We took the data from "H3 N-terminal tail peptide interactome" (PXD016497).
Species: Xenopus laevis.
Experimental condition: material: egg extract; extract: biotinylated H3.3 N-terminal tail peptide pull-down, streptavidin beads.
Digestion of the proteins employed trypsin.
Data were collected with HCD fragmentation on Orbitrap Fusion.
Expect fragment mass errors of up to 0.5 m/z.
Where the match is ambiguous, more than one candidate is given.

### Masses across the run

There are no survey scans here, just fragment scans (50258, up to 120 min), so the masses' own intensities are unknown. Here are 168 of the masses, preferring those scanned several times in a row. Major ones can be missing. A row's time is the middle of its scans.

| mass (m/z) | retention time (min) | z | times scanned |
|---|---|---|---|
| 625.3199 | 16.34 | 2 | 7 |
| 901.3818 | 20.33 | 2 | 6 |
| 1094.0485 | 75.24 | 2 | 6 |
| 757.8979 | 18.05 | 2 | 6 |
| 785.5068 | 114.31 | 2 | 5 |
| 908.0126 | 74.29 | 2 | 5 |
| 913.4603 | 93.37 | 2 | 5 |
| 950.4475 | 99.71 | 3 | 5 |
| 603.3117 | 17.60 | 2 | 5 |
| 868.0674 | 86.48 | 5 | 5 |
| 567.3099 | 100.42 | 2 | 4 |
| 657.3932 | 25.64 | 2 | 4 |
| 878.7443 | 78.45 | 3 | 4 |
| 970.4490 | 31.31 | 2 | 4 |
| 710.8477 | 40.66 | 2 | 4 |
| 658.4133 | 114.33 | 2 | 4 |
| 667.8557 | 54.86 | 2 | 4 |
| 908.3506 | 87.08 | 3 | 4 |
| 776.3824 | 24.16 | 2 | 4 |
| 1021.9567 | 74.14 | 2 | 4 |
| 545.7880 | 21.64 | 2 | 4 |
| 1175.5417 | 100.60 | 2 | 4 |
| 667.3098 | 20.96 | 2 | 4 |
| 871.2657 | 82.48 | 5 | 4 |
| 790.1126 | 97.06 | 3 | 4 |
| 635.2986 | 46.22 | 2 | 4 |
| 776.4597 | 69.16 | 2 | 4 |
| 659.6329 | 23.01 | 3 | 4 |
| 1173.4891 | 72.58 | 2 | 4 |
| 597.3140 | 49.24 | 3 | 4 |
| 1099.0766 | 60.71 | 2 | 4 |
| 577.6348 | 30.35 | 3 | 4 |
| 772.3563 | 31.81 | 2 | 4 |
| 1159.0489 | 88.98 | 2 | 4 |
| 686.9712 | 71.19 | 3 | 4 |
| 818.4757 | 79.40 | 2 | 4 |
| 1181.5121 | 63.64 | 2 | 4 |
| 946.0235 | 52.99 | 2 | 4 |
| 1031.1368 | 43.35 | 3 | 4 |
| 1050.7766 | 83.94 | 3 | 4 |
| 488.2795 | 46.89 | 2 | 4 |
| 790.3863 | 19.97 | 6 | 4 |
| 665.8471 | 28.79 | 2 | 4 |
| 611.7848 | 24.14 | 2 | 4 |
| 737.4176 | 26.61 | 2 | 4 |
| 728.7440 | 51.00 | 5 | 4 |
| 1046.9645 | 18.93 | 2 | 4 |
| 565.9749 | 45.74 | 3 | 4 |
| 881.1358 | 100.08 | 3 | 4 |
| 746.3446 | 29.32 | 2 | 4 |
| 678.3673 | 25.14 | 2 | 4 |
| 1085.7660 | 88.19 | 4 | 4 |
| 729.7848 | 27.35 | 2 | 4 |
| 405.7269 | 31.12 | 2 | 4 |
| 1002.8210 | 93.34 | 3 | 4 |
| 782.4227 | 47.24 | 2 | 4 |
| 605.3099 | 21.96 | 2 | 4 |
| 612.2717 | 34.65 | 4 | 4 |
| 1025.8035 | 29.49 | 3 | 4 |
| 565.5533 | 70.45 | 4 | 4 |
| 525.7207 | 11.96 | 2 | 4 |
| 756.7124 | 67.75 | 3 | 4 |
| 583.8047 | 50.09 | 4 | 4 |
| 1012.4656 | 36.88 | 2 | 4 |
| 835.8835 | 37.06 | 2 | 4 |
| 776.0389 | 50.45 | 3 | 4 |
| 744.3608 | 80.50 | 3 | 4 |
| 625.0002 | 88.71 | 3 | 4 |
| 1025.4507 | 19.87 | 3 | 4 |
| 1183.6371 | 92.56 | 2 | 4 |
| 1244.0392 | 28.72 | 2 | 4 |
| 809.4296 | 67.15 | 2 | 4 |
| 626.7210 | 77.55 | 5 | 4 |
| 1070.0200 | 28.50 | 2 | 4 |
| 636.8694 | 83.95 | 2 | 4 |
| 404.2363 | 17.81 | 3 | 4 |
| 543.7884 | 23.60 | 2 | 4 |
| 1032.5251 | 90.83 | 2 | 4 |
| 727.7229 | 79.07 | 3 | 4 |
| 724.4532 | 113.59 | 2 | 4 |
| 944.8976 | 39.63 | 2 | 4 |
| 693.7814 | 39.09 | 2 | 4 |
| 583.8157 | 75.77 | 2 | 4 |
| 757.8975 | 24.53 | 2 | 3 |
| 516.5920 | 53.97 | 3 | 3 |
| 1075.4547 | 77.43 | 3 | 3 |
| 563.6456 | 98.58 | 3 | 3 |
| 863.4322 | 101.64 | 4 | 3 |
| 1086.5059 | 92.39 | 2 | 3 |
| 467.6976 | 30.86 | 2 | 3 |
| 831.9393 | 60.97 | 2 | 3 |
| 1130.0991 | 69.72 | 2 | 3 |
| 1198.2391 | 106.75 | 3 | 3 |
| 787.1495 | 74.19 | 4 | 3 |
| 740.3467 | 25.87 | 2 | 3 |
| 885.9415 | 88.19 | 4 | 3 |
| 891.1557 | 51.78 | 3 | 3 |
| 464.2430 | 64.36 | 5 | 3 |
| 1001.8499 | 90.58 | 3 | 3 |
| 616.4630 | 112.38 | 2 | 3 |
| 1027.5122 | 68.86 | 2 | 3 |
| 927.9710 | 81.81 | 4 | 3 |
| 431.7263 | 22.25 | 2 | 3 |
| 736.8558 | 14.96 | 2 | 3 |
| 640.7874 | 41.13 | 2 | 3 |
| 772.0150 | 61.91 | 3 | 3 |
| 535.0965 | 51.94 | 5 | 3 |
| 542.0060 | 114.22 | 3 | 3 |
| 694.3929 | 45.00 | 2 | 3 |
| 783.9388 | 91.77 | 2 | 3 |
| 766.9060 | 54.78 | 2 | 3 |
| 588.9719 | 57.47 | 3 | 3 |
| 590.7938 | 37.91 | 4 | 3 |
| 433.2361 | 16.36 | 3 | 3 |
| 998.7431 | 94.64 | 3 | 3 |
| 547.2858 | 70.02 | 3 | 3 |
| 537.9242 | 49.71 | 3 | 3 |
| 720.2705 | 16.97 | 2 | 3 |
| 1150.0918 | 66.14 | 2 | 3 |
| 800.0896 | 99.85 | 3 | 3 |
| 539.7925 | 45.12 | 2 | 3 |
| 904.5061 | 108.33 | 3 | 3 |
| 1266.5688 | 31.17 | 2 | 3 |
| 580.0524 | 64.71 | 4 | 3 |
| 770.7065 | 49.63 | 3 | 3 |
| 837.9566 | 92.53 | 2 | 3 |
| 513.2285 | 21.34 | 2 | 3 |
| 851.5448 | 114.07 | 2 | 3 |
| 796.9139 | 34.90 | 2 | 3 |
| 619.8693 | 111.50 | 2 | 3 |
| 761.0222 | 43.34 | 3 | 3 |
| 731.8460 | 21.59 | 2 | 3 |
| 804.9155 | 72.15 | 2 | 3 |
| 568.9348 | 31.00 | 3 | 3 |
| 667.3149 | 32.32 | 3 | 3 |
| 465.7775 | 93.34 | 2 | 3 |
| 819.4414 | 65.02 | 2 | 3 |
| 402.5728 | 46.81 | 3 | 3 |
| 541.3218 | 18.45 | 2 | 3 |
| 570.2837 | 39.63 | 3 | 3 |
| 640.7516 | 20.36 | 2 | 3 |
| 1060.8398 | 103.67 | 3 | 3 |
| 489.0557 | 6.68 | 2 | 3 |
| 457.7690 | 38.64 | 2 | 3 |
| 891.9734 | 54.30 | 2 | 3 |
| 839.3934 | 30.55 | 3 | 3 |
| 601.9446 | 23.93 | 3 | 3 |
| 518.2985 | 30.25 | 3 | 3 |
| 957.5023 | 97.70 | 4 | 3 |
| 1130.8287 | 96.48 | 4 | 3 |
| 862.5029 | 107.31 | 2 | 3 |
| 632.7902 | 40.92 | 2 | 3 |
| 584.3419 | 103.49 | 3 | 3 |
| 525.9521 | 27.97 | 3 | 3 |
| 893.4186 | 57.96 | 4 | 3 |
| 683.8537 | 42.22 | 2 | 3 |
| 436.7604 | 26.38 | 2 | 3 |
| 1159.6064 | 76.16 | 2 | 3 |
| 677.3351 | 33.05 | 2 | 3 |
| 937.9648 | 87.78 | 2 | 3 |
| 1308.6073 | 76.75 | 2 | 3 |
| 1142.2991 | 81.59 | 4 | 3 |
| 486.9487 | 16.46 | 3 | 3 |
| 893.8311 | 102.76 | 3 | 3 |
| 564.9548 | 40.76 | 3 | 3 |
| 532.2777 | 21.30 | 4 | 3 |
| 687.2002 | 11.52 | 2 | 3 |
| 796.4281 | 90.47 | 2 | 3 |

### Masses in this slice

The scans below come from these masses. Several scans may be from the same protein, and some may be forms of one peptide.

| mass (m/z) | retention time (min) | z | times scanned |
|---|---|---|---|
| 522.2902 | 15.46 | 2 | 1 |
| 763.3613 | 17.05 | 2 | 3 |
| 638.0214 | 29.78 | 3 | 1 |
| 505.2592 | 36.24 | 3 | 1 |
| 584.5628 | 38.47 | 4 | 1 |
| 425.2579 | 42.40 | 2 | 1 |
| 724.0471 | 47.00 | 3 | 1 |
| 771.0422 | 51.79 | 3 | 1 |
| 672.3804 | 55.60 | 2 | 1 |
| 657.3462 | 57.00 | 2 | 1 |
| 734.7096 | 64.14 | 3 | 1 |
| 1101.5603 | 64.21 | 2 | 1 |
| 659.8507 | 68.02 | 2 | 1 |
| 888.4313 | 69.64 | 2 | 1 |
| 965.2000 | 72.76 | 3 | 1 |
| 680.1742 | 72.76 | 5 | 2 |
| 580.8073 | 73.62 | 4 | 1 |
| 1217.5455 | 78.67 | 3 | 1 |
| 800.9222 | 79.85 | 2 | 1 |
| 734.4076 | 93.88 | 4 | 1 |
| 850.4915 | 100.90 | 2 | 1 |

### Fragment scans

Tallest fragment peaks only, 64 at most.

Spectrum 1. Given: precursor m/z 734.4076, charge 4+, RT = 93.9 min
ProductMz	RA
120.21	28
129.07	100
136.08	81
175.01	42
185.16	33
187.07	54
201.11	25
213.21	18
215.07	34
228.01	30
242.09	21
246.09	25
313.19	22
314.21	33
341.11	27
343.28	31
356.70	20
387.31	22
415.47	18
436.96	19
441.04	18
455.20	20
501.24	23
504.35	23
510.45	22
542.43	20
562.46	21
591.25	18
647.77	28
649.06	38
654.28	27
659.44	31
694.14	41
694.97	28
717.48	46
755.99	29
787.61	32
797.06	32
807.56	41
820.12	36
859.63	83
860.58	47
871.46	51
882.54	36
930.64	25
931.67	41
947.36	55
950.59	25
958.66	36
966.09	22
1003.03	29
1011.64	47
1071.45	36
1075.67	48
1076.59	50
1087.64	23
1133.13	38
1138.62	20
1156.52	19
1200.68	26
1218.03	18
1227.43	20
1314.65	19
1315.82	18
Sequence: GSTITLVLKEEATDYLELETVKNLVR
Assignment confidence: very strong
Labelled peaks:
- Imm-Y, 136.08
- y1, 175.01
- b3-H2O, 228.01
- b3, 246.09
- b4-H2O, 341.11
- y3, 387.31
- y7²⁺, 415.47
- y4, 501.24
- b7-H2O, 654.28
- y18³⁺, 717.48
- y22³⁺, 859.63
- y15²⁺, 882.54
- y16²⁺, 947.36
- y8, 958.66
- y17²⁺, 1011.64
- y9, 1071.45
- y18²⁺, 1075.67
- y10, 1200.68
- b22²⁺, 1218.03

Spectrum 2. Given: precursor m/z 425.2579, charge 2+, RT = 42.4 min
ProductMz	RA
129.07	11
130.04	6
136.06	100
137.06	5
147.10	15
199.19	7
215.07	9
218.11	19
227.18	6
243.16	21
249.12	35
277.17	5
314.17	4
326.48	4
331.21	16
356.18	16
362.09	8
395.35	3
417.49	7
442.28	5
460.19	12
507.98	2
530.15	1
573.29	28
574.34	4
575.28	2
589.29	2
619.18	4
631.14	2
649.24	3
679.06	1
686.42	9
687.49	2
Sequence: YLIEIAK
Assignment confidence: strong
Labelled peaks:
- y1-H2O, 129.07
- y1, 147.10
- y2, 218.11
- a2, 249.12
- b2, 277.17
- y3-NH3, 314.17
- y3, 331.21
- a3, 362.09
- y4-H2O, 442.28
- y4, 460.19
- y5, 573.29
- y5 M+1, 574.34
- y6, 686.42
- y6 M+1, 687.49

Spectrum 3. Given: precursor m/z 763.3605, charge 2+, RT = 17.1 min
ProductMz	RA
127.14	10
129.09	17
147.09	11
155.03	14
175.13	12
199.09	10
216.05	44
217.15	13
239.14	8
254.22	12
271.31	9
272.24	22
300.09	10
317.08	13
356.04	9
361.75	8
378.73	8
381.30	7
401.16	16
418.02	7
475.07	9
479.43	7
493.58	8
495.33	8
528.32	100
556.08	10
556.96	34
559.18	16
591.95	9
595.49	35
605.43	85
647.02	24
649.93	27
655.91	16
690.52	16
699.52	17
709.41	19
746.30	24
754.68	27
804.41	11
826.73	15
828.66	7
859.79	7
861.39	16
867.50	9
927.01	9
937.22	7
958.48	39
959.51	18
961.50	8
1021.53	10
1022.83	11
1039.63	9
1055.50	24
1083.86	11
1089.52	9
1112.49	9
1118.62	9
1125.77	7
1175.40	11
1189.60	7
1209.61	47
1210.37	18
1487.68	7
Sequence: SQTPGPPGSNQWGGR
Assignment confidence: very strong
Labelled peaks:
- y1, 175.13
- b2-NH3, 199.09
- b2, 216.05
- b3-NH3, 300.09
- b3, 317.08
- y10²⁺, 528.32
- y11²⁺, 556.96
- y12²⁺, 605.43
- y13²⁺, 655.91
- precursor-H2O²⁺, 754.68
- y7, 804.41
- y8, 861.39
- y9, 958.48
- y9 M+1, 959.51
- y10, 1055.50
- y11, 1112.49
- y12, 1209.61

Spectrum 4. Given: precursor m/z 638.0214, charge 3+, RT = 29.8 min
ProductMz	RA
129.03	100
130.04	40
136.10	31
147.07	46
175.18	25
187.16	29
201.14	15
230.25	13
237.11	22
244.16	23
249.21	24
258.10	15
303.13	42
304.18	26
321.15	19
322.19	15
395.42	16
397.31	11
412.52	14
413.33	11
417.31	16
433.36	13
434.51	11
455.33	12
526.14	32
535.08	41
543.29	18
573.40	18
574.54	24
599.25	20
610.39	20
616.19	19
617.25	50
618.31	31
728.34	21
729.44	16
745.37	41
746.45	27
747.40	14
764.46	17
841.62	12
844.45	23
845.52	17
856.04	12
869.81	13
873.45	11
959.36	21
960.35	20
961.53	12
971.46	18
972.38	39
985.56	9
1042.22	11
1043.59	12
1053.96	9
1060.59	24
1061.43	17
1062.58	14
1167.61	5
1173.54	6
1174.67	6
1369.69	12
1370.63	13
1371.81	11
Sequence: KTGQKPVLTDVQAELER
Assignment confidence: very strong
Labelled peaks:
- y1, 175.18
- b2, 230.25
- b4-H2O, 397.31
- y3, 417.31
- b10²⁺, 535.08
- b5, 543.29
- y5-H2O, 599.25
- y5, 617.25
- y6-NH3, 728.34
- y6, 745.37
- y7, 844.45
- b16²⁺, 869.81
- y8, 959.36
- y9, 1060.59
- y9 M+1, 1061.43
- b11, 1167.61
- y10, 1173.54
- y12, 1369.69
- y12 M+1, 1370.63

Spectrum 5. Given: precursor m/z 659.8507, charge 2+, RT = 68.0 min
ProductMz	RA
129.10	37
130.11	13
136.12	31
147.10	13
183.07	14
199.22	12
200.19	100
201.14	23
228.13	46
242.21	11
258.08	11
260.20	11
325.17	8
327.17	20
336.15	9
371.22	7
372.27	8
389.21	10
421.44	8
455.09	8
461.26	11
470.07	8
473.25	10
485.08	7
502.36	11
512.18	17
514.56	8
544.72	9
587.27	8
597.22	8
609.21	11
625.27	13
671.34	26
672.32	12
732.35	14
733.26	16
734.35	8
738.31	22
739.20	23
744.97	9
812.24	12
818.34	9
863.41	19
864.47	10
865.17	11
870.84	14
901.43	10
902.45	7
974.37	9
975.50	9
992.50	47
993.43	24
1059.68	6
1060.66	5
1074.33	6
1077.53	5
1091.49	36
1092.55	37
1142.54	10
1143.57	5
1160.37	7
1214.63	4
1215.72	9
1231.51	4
Sequence: NLVEMTELEIK
Assignment confidence: very strong
Labelled peaks:
- y1-H2O, 129.10
- y1, 147.10
- a2, 200.19
- b2, 228.13
- y2-H2O, 242.21
- y2, 260.20
- b3, 327.17
- y3-H2O, 371.22
- y3-NH3, 372.27
- y3, 389.21
- y4, 502.36
- b5, 587.27
- b6-NH3, 671.34
- b6-NH3 M+1, 672.32
- y6, 732.35
- y7, 863.41
- y7 M+1, 864.47
- y8, 992.50
- y8 M+1, 993.43
- y9, 1091.49

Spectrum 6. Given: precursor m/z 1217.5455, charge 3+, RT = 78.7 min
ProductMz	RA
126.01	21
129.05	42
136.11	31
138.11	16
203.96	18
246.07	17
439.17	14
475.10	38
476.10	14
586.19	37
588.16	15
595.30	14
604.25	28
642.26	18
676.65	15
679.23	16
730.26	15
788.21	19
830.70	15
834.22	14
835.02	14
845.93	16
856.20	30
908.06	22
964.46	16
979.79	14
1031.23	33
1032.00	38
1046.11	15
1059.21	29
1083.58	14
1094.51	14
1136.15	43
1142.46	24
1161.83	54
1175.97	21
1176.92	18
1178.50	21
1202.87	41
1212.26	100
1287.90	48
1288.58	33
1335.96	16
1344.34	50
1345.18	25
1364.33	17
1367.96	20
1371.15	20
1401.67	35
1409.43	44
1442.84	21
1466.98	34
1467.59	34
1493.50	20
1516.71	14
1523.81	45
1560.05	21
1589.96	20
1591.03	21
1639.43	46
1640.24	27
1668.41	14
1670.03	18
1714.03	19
Sequence: MNKTEDDELGTEELSEEELRQITEEDFYEK selected as M+1
Assignment confidence: weak
Competing matches: MNKTEDDELGTEELSEEELRQ(+0.98)ITEEDFYEK, very weak; MN(+0.98)KTEDDELGTEELSEEELRQITEEDFYEK, very weak
Labelled peaks (top candidate):
- y1-H2O, 129.05
- Imm-Y, 136.11
- b2, 246.07
- y3, 439.17
- b4, 475.10
- b4 M+1, 476.10
- y4, 586.19
- b5, 604.25
- b7, 834.22
- y15²⁺, 979.79
- y26³⁺ or b9-NH3, 1059.21
- y21²⁺, 1287.90
- y22²⁺, 1344.34
- b24-H2O²⁺, 1401.67
- y25²⁺, 1523.81

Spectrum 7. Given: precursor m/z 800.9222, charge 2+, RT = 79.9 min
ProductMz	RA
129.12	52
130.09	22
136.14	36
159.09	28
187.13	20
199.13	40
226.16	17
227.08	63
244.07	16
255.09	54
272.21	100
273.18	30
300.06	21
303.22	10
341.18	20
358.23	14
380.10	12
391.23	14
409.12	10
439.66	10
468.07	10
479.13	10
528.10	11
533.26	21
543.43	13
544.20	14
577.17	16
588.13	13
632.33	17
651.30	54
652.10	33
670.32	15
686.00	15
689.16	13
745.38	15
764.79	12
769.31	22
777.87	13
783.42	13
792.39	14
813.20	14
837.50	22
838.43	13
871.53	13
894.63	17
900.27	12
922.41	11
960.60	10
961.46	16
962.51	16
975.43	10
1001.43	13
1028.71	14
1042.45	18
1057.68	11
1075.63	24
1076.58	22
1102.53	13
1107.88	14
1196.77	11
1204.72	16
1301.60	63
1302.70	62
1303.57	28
Sequence: WIPENSEIVWSIK
Assignment confidence: very strong
Labelled peaks:
- y1-H2O, 129.12
- a2, 272.21
- b2, 300.06
- y4, 533.26
- y5, 632.33
- y11²⁺, 651.30
- y6, 745.38
- y8, 961.46
- y9, 1075.63
- y10, 1204.72
- y11, 1301.60
- y11 M+1, 1302.70

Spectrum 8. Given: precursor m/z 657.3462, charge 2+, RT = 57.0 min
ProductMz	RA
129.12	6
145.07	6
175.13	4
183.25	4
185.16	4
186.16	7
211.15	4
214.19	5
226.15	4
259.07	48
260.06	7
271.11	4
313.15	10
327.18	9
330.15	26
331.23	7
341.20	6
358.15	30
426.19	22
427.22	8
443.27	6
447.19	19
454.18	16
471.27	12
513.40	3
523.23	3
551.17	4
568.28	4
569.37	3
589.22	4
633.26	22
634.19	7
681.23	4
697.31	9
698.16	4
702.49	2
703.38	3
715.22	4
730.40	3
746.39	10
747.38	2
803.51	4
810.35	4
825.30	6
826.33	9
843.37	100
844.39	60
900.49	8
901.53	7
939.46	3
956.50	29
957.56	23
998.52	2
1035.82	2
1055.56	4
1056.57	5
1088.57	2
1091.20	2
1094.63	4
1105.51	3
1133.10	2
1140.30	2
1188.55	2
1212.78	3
Sequence: SGNVLPLWGNEK
Assignment confidence: very strong
Labelled peaks:
- y1-H2O, 129.12
- b2, 145.07
- b3, 259.07
- a4, 330.15
- b4-NH3, 341.20
- b4, 358.15
- a5, 443.27
- y4, 447.19
- b5-NH3, 454.18
- b5, 471.27
- b6-NH3, 551.17
- b6, 568.28
- y5, 633.26
- y5 M+1, 634.19
- b7, 681.23
- y6, 746.39
- y6 M+1, 747.38
- y7-NH3, 826.33
- y7, 843.37
- y7 M+1, 844.39
- y8-NH3, 939.46
- y8, 956.50
- y9, 1055.56

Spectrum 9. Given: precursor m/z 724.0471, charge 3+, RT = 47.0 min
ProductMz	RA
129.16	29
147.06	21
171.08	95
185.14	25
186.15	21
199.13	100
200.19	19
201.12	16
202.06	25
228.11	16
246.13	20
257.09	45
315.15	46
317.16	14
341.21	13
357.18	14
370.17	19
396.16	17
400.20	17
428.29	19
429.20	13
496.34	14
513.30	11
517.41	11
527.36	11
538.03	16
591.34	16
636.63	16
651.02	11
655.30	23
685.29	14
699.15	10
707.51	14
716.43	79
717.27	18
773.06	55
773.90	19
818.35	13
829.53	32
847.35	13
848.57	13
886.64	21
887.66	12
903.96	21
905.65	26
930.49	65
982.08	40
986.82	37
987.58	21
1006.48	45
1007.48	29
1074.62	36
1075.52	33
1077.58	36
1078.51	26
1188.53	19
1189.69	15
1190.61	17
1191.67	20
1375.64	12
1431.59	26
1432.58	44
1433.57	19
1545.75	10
Sequence: VVISNLIGGENPEEKSEEVK
Assignment confidence: very strong
Labelled peaks:
- y1-H2O, 129.16
- y1, 147.06
- a2, 171.08
- b2, 199.13
- y2-H2O, 228.11
- y2, 246.13
- b5²⁺, 257.09
- y3-H2O, 357.18
- b5-NH3, 496.34
- b5, 513.30
- y9²⁺, 538.03
- y5, 591.34
- y13-H2O²⁺, 707.51
- y13²⁺, 716.43
- y14²⁺, 773.06
- y15²⁺, 829.53
- y7, 848.57
- y16²⁺, 886.64
- y18²⁺, 986.82
- y9, 1074.62
- y10, 1188.53
- y10 M+1, 1189.69
- y13, 1431.59

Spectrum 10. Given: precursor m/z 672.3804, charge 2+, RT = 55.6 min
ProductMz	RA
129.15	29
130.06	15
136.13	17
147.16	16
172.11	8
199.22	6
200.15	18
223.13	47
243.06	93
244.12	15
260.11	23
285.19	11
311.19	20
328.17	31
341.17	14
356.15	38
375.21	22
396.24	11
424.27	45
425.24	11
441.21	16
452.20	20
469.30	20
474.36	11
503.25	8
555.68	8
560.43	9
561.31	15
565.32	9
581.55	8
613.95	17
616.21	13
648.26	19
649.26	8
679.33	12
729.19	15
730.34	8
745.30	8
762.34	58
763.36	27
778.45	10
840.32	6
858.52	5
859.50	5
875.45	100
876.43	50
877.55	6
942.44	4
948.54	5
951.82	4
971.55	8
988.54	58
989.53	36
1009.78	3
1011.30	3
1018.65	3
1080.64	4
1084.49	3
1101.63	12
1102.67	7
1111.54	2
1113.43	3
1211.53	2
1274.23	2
Sequence: AGNLLLNSSVDIK
Assignment confidence: very strong
Labelled peaks:
- b2 or y1-H2O, 129.15
- y1, 147.16
- b3, 243.06
- y2, 260.11
- a4, 328.17
- b4, 356.15
- y3, 375.21
- a5, 441.21
- b5-NH3, 452.20
- b5, 469.30
- y4, 474.36
- y5, 561.31
- b6-NH3, 565.32
- y6, 648.26
- y6 M+1, 649.26
- b7-NH3, 679.33
- y7-NH3, 745.30
- y7, 762.34
- y7 M+1, 763.36
- y8-NH3, 858.52
- y8, 875.45
- y8 M+1, 876.43
- y9-NH3, 971.55
- y9, 988.54
- y9 M+1, 989.53
- b11, 1084.49
- y10, 1101.63
- y10 M+1, 1102.67

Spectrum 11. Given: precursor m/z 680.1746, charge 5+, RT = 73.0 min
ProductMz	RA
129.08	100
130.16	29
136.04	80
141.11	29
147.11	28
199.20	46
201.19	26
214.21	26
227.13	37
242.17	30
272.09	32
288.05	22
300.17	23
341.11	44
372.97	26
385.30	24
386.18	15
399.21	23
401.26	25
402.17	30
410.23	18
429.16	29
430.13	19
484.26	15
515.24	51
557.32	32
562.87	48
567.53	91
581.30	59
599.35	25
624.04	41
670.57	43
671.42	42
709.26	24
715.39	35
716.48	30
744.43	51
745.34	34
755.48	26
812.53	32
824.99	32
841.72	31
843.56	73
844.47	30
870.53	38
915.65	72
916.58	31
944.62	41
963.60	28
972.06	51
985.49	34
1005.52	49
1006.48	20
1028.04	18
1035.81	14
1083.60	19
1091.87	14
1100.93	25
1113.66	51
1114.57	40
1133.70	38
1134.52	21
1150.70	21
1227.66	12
Sequence: no reliable match

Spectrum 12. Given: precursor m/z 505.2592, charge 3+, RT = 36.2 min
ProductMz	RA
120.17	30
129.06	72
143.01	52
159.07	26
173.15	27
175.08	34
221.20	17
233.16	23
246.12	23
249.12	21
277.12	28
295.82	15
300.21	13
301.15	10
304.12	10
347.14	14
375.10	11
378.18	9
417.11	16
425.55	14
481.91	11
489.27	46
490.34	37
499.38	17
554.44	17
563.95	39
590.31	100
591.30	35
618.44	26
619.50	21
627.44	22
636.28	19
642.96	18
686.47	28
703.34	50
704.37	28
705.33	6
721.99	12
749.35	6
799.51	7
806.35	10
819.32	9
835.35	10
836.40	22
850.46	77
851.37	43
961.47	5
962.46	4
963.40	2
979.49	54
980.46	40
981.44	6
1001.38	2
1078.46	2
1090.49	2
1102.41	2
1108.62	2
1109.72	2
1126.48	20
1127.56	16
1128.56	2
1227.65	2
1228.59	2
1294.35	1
Sequence: AASGTFEFITGKER
Assignment confidence: very strong
Labelled peaks:
- Imm-F, 120.17
- b2, 143.01
- y1, 175.08
- y5²⁺, 295.82
- y2, 304.12
- y7²⁺, 425.55
- y13³⁺ or y8-NH3²⁺, 481.91
- y4, 489.27
- precursor-H2O³⁺, 499.38
- y9²⁺, 563.95
- y5, 590.31
- y5 M+1, 591.30
- y11²⁺, 642.96
- y12²⁺, 686.47
- y6, 703.34
- y6 M+1, 704.37
- y13²⁺, 721.99
- y7, 850.46
- y7 M+1, 851.37
- y8-H2O, 961.47
- y8, 979.49
- y8 M+1, 980.46
- y9, 1126.48
- y9 M+1, 1127.56
- y10, 1227.65

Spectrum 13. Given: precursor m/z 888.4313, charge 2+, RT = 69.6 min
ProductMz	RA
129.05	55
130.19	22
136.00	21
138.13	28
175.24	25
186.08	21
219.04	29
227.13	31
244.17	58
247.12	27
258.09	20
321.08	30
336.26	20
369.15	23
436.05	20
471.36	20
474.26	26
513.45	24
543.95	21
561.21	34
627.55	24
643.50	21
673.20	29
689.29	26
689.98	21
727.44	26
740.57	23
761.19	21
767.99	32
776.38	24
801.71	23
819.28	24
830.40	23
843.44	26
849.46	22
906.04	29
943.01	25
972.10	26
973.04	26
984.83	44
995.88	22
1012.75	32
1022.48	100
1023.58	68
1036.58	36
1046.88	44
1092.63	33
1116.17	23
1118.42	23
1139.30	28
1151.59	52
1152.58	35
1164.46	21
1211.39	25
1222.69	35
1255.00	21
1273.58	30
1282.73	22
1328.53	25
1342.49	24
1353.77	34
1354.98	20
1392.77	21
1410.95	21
Sequence: SMFGAMEPANINPAAVR
Assignment confidence: very strong
Labelled peaks:
- y1, 175.24
- b2, 219.04
- y5, 513.45
- y6, 627.55
- y7, 740.57
- y10, 1022.48
- y10 M+1, 1023.58
- b10, 1036.58
- y11, 1151.59
- y11 M+1, 1152.58
- y12, 1282.73
- b13-H2O, 1342.49
- y13, 1353.77
- y14-H2O, 1392.77

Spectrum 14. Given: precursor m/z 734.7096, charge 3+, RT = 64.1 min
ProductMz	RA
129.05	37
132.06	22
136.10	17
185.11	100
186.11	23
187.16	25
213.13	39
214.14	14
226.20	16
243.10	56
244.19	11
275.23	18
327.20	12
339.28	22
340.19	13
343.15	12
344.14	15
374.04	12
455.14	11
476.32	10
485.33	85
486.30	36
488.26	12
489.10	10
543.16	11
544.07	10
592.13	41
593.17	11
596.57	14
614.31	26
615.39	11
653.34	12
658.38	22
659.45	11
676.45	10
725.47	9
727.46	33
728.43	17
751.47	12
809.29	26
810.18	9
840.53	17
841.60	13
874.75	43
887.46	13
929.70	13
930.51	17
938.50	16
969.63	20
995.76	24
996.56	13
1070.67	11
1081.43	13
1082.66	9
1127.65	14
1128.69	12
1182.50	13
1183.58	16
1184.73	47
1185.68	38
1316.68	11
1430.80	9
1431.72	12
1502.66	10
Sequence: LVNQMDADMGGTEILEPLKK
Assignment confidence: very strong
Labelled peaks:
- y1-H2O, 129.05
- a2, 185.11
- b2, 213.13
- y4²⁺, 243.10
- y2, 275.23
- b3, 327.20
- b4, 455.14
- y4, 485.33
- y4 M+1, 486.30
- y5, 614.31
- y5 M+1, 615.39
- y12²⁺, 658.38
- y6, 727.46
- y6 M+1, 728.43
- y14²⁺, 751.47
- y15²⁺, 809.29
- y7, 840.53
- y16²⁺, 874.75
- b8, 887.46
- y17²⁺, 938.50
- y8, 969.63
- y18²⁺, 995.76
- y9, 1070.67
- y10, 1127.65
- y10 M+1, 1128.69
- y11, 1184.73
- y11 M+1, 1185.68
- y13, 1430.80

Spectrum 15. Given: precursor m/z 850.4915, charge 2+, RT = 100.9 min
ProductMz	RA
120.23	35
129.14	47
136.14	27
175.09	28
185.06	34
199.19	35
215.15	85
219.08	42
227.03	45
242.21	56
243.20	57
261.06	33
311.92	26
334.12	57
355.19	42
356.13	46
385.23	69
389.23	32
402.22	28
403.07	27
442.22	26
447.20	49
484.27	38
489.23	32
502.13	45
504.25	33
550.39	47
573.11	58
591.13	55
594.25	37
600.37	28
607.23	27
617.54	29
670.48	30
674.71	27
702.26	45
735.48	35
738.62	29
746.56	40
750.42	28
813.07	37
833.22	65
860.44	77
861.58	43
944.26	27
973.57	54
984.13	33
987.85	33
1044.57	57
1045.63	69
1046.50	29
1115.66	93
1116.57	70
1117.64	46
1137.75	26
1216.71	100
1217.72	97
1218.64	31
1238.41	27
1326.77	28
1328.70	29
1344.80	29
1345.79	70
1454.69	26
Sequence: ELIQTAAINFLTPLR
Assignment confidence: very strong
Labelled peaks:
- Imm-F, 120.23
- y1, 175.09
- a2, 215.15
- b2, 243.20
- b3, 356.13
- y3, 385.23
- b4, 484.27
- y6, 746.56
- y7, 860.44
- y7 M+1, 861.58
- y8, 973.57
- y9, 1044.57
- y10, 1115.66
- y10 M+1, 1116.57
- y11, 1216.71
- y11 M+1, 1217.72
- y12-H2O, 1326.77
- y12, 1344.80

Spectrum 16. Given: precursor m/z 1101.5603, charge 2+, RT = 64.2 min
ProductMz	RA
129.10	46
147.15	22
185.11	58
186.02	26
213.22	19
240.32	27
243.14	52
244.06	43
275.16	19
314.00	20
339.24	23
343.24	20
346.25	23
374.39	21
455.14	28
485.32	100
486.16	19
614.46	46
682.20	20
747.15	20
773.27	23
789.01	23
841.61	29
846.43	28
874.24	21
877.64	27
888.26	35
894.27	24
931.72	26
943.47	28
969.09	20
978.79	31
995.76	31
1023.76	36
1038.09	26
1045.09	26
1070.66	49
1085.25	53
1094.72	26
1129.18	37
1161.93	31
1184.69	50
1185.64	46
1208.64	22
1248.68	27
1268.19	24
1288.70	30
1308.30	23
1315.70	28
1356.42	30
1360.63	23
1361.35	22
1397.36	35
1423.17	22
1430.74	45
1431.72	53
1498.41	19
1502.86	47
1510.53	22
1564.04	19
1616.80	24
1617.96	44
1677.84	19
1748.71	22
Same neutral mass as scan 14, in a different charge state and at about the same time. Recurring here: scan 14's b4, y2, y4, y5, y9, y11, y13 and y18²⁺.
Sequence: LVNQMDADMGGTEILEPLKK
Assignment confidence: very strong
Labelled peaks:
- y1-H2O, 129.10
- y1, 147.15
- a2, 185.11
- b2, 213.22
- y2, 275.16
- b4, 455.14
- y4, 485.32
- y4 M+1, 486.16
- y5, 614.46
- y18²⁺, 995.76
- y19²⁺, 1045.09
- y9, 1070.66
- y11, 1184.69
- y11 M+1, 1185.64
- y12, 1315.70
- y13, 1430.74
- y15, 1616.80

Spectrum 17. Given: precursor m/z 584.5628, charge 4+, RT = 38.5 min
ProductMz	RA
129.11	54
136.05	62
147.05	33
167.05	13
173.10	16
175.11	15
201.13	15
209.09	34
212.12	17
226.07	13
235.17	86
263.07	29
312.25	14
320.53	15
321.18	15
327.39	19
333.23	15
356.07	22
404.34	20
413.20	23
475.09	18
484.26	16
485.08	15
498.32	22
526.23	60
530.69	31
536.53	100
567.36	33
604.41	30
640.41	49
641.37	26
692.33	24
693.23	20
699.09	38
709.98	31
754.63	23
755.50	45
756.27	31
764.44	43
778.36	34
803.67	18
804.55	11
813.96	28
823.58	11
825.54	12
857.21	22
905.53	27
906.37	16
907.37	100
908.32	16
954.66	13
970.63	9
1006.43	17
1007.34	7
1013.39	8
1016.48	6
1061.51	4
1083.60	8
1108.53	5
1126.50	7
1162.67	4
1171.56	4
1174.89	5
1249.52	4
Sequence: AHFGLPSVEAEDKEGKPPISVK
Assignment confidence: very strong
Labelled peaks:
- y1-H2O, 129.11
- y1, 147.05
- y3²⁺, 167.05
- b2, 209.09
- b6²⁺, 312.25
- y3, 333.23
- b3, 356.07
- b4, 413.20
- b5, 526.23
- y17³⁺, 604.41
- y6, 640.41
- y6 M+1, 641.37
- b7-H2O, 692.33
- y13²⁺, 699.09
- y20³⁺, 709.98
- y8, 825.54
- y16²⁺, 857.21
- y17²⁺, 905.53
- y9, 954.66

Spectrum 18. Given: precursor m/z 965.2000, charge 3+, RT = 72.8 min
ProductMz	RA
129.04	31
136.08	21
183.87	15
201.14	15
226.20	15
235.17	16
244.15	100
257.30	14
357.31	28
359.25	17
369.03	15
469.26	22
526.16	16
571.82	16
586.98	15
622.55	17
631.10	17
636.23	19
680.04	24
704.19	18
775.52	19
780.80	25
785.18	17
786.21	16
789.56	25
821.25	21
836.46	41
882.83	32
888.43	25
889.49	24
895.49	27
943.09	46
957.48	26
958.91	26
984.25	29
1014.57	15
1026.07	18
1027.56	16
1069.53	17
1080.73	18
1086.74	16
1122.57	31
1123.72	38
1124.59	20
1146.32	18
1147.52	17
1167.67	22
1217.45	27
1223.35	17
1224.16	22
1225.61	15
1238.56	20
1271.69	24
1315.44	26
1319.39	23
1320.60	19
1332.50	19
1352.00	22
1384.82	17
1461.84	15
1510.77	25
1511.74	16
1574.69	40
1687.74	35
Sequence: KQIVETSIQSGVISSLTAYVAVNKETK
Assignment confidence: strong
Labelled peaks:
- y1-H2O or b2²⁺, 129.04
- Imm-Y, 136.08
- b4²⁺, 235.17
- b2, 257.30
- y3-H2O, 359.25
- b4, 469.26
- y9²⁺, 526.16
- y7, 789.56
- b16²⁺, 836.46
- b25³⁺, 882.83
- y8, 888.43
- b9, 1027.56
- y10, 1122.57
- y25²⁺, 1319.39
- y14, 1510.77
- y14 M+1, 1511.74

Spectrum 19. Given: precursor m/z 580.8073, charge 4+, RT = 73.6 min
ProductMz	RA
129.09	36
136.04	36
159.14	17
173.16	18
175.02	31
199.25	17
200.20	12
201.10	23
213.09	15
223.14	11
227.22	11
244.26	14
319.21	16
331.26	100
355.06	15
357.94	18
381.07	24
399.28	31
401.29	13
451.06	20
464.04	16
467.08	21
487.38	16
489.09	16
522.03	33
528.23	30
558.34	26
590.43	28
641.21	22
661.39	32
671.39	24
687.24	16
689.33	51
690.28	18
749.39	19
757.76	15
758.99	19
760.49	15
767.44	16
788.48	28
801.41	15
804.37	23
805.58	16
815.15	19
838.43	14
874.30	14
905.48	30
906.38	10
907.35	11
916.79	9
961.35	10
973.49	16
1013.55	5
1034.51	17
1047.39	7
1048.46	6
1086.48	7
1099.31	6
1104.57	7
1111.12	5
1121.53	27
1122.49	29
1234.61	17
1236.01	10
Sequence: TGFRQVVQGLLSETYLESHR
Assignment confidence: very strong
Labelled peaks:
- Imm-Y, 136.04
- b2, 159.14
- y1, 175.02
- y3, 399.28
- b9²⁺, 487.38
- y4, 528.23
- b5, 590.43
- y5, 641.21
- a6, 661.39
- b6-H2O, 671.39
- b6, 689.33
- b6 M+1, 690.28
- b14²⁺, 758.99
- a7, 760.49
- b7, 788.48
- y6, 804.37
- y7, 905.48
- y7 M+1, 906.38
- b9, 973.49
- y8, 1034.51
- b10, 1086.48
- y9-NH3, 1104.57
- y9, 1121.53
- y10, 1234.61

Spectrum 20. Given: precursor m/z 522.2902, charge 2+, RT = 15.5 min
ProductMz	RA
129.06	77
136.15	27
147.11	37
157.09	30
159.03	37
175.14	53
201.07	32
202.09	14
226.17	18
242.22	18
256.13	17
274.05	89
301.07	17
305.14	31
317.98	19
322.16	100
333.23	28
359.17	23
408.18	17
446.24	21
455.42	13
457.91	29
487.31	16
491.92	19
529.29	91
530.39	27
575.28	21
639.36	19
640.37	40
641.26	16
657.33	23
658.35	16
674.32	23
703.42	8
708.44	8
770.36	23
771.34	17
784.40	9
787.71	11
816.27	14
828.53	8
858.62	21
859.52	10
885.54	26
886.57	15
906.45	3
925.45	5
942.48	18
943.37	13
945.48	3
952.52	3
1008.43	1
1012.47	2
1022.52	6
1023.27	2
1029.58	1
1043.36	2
Sequence: TGDIQPVSVK
Assignment confidence: very strong
Labelled peaks:
- y1-H2O, 129.06
- y1, 147.11
- b2, 159.03
- b3-H2O or y5-H2O²⁺, 256.13
- b3, 274.05
- y3, 333.23
- a4, 359.17
- y5, 529.29
- y5 M+1, 530.39
- y6-H2O, 639.36
- y6-NH3, 640.37
- y6-NH3 M+1, 641.26
- y6, 657.33
- y7, 770.36
- y8, 885.54
- y8 M+1, 886.57
- y9-NH3, 925.45
- y9, 942.48
- y9 M+1, 943.37

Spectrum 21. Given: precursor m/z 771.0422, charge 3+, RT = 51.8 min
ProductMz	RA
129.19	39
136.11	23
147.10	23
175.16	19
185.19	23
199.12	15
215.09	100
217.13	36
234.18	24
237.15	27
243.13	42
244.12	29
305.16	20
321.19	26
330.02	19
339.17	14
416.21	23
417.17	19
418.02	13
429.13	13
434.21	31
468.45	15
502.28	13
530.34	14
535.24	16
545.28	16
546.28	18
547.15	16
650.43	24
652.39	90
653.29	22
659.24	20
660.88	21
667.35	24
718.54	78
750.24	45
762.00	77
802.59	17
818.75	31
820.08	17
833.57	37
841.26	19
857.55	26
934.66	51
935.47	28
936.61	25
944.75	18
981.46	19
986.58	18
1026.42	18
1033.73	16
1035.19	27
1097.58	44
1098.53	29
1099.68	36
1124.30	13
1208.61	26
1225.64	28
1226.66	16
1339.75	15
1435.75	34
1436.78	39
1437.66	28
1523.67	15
Sequence: IESNCELSPIQYTDGDKLSAK
Assignment confidence: very strong
Labelled peaks:
- y1-H2O, 129.19
- Imm-Y, 136.11
- y1, 147.10
- a2, 215.09
- b2, 243.13
- y3, 305.16
- a4, 416.21
- y5 or y15³⁺, 546.28
- b6-NH3, 659.24
- y12-H2O²⁺, 660.88
- y7 or y13²⁺, 718.54
- y14²⁺, 762.00
- y15²⁺, 818.75
- y8, 833.57
- y17²⁺ or y9, 934.66
- y19²⁺, 1035.19
- y10, 1097.58
- y10 M+1, 1098.53
- y20²⁺, 1099.68
- y11-NH3, 1208.61
- y11, 1225.64
- y11 M+1, 1226.66
- y13, 1435.75

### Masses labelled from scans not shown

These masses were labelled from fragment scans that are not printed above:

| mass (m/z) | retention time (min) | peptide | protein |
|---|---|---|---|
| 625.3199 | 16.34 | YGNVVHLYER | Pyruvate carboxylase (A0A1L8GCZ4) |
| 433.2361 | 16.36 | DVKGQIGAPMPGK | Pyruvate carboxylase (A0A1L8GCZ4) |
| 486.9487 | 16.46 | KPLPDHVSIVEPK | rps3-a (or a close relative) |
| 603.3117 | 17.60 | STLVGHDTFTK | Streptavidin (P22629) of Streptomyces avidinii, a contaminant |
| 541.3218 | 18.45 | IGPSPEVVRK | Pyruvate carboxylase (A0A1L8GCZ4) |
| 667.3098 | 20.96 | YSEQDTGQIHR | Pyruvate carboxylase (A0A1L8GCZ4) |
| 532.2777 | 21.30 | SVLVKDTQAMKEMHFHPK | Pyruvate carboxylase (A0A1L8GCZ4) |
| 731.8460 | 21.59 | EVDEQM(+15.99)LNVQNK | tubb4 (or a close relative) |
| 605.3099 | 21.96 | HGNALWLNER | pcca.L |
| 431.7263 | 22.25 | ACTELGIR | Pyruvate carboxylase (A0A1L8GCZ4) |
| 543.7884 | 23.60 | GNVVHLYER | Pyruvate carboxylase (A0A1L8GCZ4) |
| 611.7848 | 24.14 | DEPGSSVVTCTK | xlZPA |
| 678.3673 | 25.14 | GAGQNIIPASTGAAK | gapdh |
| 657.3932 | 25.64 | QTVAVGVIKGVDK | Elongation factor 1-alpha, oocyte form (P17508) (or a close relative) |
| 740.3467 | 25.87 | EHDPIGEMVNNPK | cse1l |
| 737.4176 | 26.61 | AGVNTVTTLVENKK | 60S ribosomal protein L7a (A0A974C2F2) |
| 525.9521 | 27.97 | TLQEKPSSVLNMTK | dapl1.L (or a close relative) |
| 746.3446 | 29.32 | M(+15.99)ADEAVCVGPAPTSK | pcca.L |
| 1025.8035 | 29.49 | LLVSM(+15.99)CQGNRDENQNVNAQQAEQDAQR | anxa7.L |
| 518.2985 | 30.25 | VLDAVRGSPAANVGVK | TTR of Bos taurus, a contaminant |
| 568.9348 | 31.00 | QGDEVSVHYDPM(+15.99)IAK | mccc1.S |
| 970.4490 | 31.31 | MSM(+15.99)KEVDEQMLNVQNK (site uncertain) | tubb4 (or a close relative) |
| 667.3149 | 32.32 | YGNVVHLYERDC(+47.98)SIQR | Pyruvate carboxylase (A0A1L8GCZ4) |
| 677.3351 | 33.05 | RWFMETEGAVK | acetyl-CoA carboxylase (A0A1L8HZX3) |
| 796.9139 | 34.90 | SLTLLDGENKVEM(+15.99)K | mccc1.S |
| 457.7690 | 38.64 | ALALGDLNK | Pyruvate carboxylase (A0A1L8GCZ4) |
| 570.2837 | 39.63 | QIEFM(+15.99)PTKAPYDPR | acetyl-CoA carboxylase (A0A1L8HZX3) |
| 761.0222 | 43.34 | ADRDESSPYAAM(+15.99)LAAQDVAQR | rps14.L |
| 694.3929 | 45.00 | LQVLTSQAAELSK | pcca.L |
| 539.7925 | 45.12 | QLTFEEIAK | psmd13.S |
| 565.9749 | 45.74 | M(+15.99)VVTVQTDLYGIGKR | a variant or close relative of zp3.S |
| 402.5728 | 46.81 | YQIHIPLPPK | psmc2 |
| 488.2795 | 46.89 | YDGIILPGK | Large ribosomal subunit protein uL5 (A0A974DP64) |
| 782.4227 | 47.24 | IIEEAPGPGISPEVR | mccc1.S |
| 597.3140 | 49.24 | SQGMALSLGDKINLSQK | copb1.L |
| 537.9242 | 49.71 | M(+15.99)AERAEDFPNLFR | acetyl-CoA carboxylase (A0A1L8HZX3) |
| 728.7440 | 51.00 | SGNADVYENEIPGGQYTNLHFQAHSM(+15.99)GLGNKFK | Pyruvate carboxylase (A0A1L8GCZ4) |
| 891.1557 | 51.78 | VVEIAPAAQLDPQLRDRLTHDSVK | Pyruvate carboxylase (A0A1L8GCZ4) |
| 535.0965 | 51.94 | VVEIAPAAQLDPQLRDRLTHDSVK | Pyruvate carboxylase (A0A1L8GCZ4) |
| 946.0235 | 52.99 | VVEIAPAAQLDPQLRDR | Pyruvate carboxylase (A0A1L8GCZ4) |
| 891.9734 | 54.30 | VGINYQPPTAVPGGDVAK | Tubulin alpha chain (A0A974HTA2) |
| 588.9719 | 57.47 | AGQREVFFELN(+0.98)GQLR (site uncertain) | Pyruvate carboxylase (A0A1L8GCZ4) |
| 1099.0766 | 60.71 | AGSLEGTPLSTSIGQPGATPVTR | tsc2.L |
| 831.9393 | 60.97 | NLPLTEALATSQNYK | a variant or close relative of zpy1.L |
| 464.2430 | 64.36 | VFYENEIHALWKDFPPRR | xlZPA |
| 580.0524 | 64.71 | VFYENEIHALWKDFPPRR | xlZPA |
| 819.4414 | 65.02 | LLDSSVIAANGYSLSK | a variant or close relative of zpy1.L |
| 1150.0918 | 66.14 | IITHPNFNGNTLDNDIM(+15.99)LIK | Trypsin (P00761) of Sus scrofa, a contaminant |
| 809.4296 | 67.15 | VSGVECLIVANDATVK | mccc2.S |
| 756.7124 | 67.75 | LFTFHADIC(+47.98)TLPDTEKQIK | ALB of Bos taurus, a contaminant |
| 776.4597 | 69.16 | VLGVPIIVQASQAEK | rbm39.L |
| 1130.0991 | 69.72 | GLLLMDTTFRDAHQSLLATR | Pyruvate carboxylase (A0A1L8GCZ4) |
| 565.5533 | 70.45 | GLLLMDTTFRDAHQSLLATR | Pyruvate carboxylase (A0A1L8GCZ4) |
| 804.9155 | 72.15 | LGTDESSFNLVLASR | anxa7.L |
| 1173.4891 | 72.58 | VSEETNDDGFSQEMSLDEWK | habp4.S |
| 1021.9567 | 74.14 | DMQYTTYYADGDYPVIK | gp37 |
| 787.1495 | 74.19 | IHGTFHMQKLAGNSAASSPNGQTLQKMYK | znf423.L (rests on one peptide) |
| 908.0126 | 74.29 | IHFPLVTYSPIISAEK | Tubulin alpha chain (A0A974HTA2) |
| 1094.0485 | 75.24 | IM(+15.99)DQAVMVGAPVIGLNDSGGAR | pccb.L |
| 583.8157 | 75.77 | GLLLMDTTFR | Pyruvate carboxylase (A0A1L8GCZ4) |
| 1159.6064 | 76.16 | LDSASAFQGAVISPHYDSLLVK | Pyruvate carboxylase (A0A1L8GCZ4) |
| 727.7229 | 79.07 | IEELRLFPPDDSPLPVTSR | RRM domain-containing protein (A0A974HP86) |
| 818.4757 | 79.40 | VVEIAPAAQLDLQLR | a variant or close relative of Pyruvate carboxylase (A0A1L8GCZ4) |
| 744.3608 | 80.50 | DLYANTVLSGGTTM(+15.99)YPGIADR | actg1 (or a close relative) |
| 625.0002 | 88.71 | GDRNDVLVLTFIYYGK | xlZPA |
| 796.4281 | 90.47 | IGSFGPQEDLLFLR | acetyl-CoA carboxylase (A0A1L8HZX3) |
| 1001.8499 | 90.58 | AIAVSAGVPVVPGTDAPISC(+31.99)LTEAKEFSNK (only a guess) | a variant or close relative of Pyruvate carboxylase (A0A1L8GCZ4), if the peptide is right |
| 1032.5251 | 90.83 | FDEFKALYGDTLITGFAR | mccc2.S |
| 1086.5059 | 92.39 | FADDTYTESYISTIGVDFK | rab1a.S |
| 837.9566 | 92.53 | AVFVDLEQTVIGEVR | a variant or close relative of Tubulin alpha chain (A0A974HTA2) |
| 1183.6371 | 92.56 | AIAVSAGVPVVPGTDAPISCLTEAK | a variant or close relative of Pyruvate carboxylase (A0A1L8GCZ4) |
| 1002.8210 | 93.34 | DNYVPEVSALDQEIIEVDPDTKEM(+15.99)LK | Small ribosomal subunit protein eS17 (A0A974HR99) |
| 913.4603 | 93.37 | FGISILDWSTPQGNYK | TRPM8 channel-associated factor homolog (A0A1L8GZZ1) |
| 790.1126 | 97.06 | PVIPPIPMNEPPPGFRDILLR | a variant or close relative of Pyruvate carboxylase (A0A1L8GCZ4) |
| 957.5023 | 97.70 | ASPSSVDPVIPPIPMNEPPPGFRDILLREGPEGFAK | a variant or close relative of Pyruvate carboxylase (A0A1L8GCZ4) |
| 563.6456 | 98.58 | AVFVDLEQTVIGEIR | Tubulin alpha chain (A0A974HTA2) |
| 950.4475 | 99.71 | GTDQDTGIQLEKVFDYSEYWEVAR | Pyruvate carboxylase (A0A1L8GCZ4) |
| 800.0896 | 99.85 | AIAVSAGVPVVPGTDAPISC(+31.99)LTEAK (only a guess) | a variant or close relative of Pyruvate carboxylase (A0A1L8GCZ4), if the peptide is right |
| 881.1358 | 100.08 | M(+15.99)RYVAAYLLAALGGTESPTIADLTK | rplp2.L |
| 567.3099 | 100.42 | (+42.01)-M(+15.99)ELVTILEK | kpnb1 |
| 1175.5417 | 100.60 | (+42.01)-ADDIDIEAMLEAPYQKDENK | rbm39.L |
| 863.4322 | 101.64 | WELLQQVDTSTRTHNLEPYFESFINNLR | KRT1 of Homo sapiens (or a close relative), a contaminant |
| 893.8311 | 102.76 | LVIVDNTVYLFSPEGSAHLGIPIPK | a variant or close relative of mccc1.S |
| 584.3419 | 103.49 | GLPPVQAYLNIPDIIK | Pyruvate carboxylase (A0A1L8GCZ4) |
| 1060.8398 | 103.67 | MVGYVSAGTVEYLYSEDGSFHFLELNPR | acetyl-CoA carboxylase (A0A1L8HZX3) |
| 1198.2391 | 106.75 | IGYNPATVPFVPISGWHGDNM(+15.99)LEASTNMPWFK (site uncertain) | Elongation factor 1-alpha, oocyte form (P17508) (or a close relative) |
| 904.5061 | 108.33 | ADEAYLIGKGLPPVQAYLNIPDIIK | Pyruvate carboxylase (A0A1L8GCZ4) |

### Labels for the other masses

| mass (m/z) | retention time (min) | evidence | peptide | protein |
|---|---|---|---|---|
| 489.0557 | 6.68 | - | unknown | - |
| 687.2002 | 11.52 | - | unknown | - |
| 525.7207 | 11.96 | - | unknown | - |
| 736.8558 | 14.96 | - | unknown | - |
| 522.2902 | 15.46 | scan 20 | TGDIQPVSVK | hspe1.S |
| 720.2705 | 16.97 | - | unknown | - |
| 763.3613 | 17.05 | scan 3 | SQTPGPPGSNQWGGR | a variant or close relative of dazap1 |
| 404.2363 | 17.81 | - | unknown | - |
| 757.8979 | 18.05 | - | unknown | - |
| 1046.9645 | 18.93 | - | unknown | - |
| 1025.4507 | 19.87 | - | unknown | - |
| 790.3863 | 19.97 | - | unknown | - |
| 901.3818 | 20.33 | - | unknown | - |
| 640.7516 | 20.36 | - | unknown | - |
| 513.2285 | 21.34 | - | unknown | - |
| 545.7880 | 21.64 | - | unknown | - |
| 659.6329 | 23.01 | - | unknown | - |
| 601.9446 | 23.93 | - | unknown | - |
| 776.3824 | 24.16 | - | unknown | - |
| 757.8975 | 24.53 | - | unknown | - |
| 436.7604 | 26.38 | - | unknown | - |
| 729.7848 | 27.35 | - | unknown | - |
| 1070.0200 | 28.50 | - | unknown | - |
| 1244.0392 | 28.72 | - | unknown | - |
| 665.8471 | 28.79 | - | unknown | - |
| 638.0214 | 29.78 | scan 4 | KTGQKPVLTDVQAELER | dync1li1.S |
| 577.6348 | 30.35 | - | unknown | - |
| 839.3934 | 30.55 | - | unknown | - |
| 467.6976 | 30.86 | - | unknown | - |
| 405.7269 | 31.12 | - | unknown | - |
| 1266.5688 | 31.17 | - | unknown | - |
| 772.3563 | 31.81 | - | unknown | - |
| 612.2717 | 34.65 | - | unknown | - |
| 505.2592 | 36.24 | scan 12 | AASGTFEFITGKER | vwa5a.2.L |
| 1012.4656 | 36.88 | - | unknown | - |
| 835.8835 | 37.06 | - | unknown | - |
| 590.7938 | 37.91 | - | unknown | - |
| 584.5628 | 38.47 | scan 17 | AHFGLPSVEAEDKEGKPPISVK | ap1m1.S |
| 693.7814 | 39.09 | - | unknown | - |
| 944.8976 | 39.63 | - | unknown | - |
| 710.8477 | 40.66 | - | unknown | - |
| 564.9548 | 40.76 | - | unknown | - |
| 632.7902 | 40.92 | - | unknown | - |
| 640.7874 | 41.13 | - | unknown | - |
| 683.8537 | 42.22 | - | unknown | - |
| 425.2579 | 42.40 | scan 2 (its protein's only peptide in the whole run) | YLIEIAK | ist1.L (rests on one peptide) |
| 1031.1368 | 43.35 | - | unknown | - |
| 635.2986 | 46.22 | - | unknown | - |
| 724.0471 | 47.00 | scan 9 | VVISNLIGGENPEEKSEEVK | vwa5a.2.L |
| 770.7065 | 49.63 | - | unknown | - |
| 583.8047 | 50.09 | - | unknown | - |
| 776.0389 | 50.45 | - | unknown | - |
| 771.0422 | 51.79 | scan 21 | IESNCELSPIQYTDGDKLSAK | vwa5a.2.L |
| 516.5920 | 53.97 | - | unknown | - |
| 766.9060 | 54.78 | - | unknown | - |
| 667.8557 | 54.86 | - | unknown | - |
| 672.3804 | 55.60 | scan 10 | AGNLLLNSSVDIK | vwa5a.2.L |
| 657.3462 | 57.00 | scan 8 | SGNVLPLWGNEK | prpf38b.L |
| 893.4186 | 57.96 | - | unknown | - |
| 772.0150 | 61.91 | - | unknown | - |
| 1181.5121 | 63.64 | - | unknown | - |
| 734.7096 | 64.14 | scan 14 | LVNQMDADMGGTEILEPLKK | vwa5a.2.L |
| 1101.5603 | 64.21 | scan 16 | LVNQMDADMGGTEILEPLKK | vwa5a.2.L |
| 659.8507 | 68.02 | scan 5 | NLVEMTELEIK | snx5.S |
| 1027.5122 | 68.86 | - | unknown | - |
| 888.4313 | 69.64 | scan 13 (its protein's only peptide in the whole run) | SMFGAMEPANINPAAVR | pik3r4.S (rests on one peptide) |
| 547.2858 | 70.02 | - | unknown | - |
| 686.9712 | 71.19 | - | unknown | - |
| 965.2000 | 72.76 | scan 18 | KQIVETSIQSGVISSLTAYVAVNKETK | vwa5a.2.L |
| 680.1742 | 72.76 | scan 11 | unknown | - |
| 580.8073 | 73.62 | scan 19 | TGFRQVVQGLLSETYLESHR | mcm7-b |
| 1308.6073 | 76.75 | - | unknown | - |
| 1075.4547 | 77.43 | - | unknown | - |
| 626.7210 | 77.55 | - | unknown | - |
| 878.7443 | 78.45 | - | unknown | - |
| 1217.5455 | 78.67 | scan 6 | MNKTEDDELGTEELSEEELRQITEEDFYEK selected as M+1 (uncertain) | mcm7-b, if the peptide is right |
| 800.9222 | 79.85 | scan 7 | WIPENSEIVWSIK | ap1m1.S |
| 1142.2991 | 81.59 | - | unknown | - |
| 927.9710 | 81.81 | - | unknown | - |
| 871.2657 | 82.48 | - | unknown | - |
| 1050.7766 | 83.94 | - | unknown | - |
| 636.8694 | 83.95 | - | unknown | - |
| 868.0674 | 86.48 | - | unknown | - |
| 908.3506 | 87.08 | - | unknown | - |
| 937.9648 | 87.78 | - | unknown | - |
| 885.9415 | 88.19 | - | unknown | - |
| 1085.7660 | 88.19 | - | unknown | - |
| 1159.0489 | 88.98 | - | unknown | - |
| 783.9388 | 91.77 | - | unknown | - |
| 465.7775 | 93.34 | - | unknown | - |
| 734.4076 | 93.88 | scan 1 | GSTITLVLKEEATDYLELETVKNLVR | Endoplasmin (A0A974DD77) |
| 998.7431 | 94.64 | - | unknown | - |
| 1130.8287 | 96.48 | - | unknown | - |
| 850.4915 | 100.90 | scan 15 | ELIQTAAINFLTPLR | sh3glb1.S |
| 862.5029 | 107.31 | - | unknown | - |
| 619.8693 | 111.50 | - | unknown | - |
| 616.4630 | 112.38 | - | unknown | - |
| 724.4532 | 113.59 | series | probably an ethoxylated polymer, one of a series 44.026 Da apart in neutral mass | - |
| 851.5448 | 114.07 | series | probably an ethoxylated polymer, one of a series 44.026 Da apart in neutral mass | - |
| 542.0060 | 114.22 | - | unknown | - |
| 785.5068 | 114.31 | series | probably an ethoxylated polymer, one of a series 44.026 Da apart in neutral mass | - |
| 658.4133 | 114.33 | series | probably an ethoxylated polymer, one of a series 44.026 Da apart in neutral mass | - |

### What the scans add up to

- Scans 7 and 17: 2 peptides of Adaptor related protein complex 1 subunit mu 1 S homeolog (ap1m1.S, Q4V857). These scans cover residues 334-346 and 358-379 of its 423 residues.
- Scans 9, 10, 12, 14, 16, 18 and 21: 6 peptides of MGC83495 protein (vwa5a.2.L, Q6IND5). These scans cover residues 194-214, 355-374, 435-448, 550-596 and 845-857 of its 861 residues.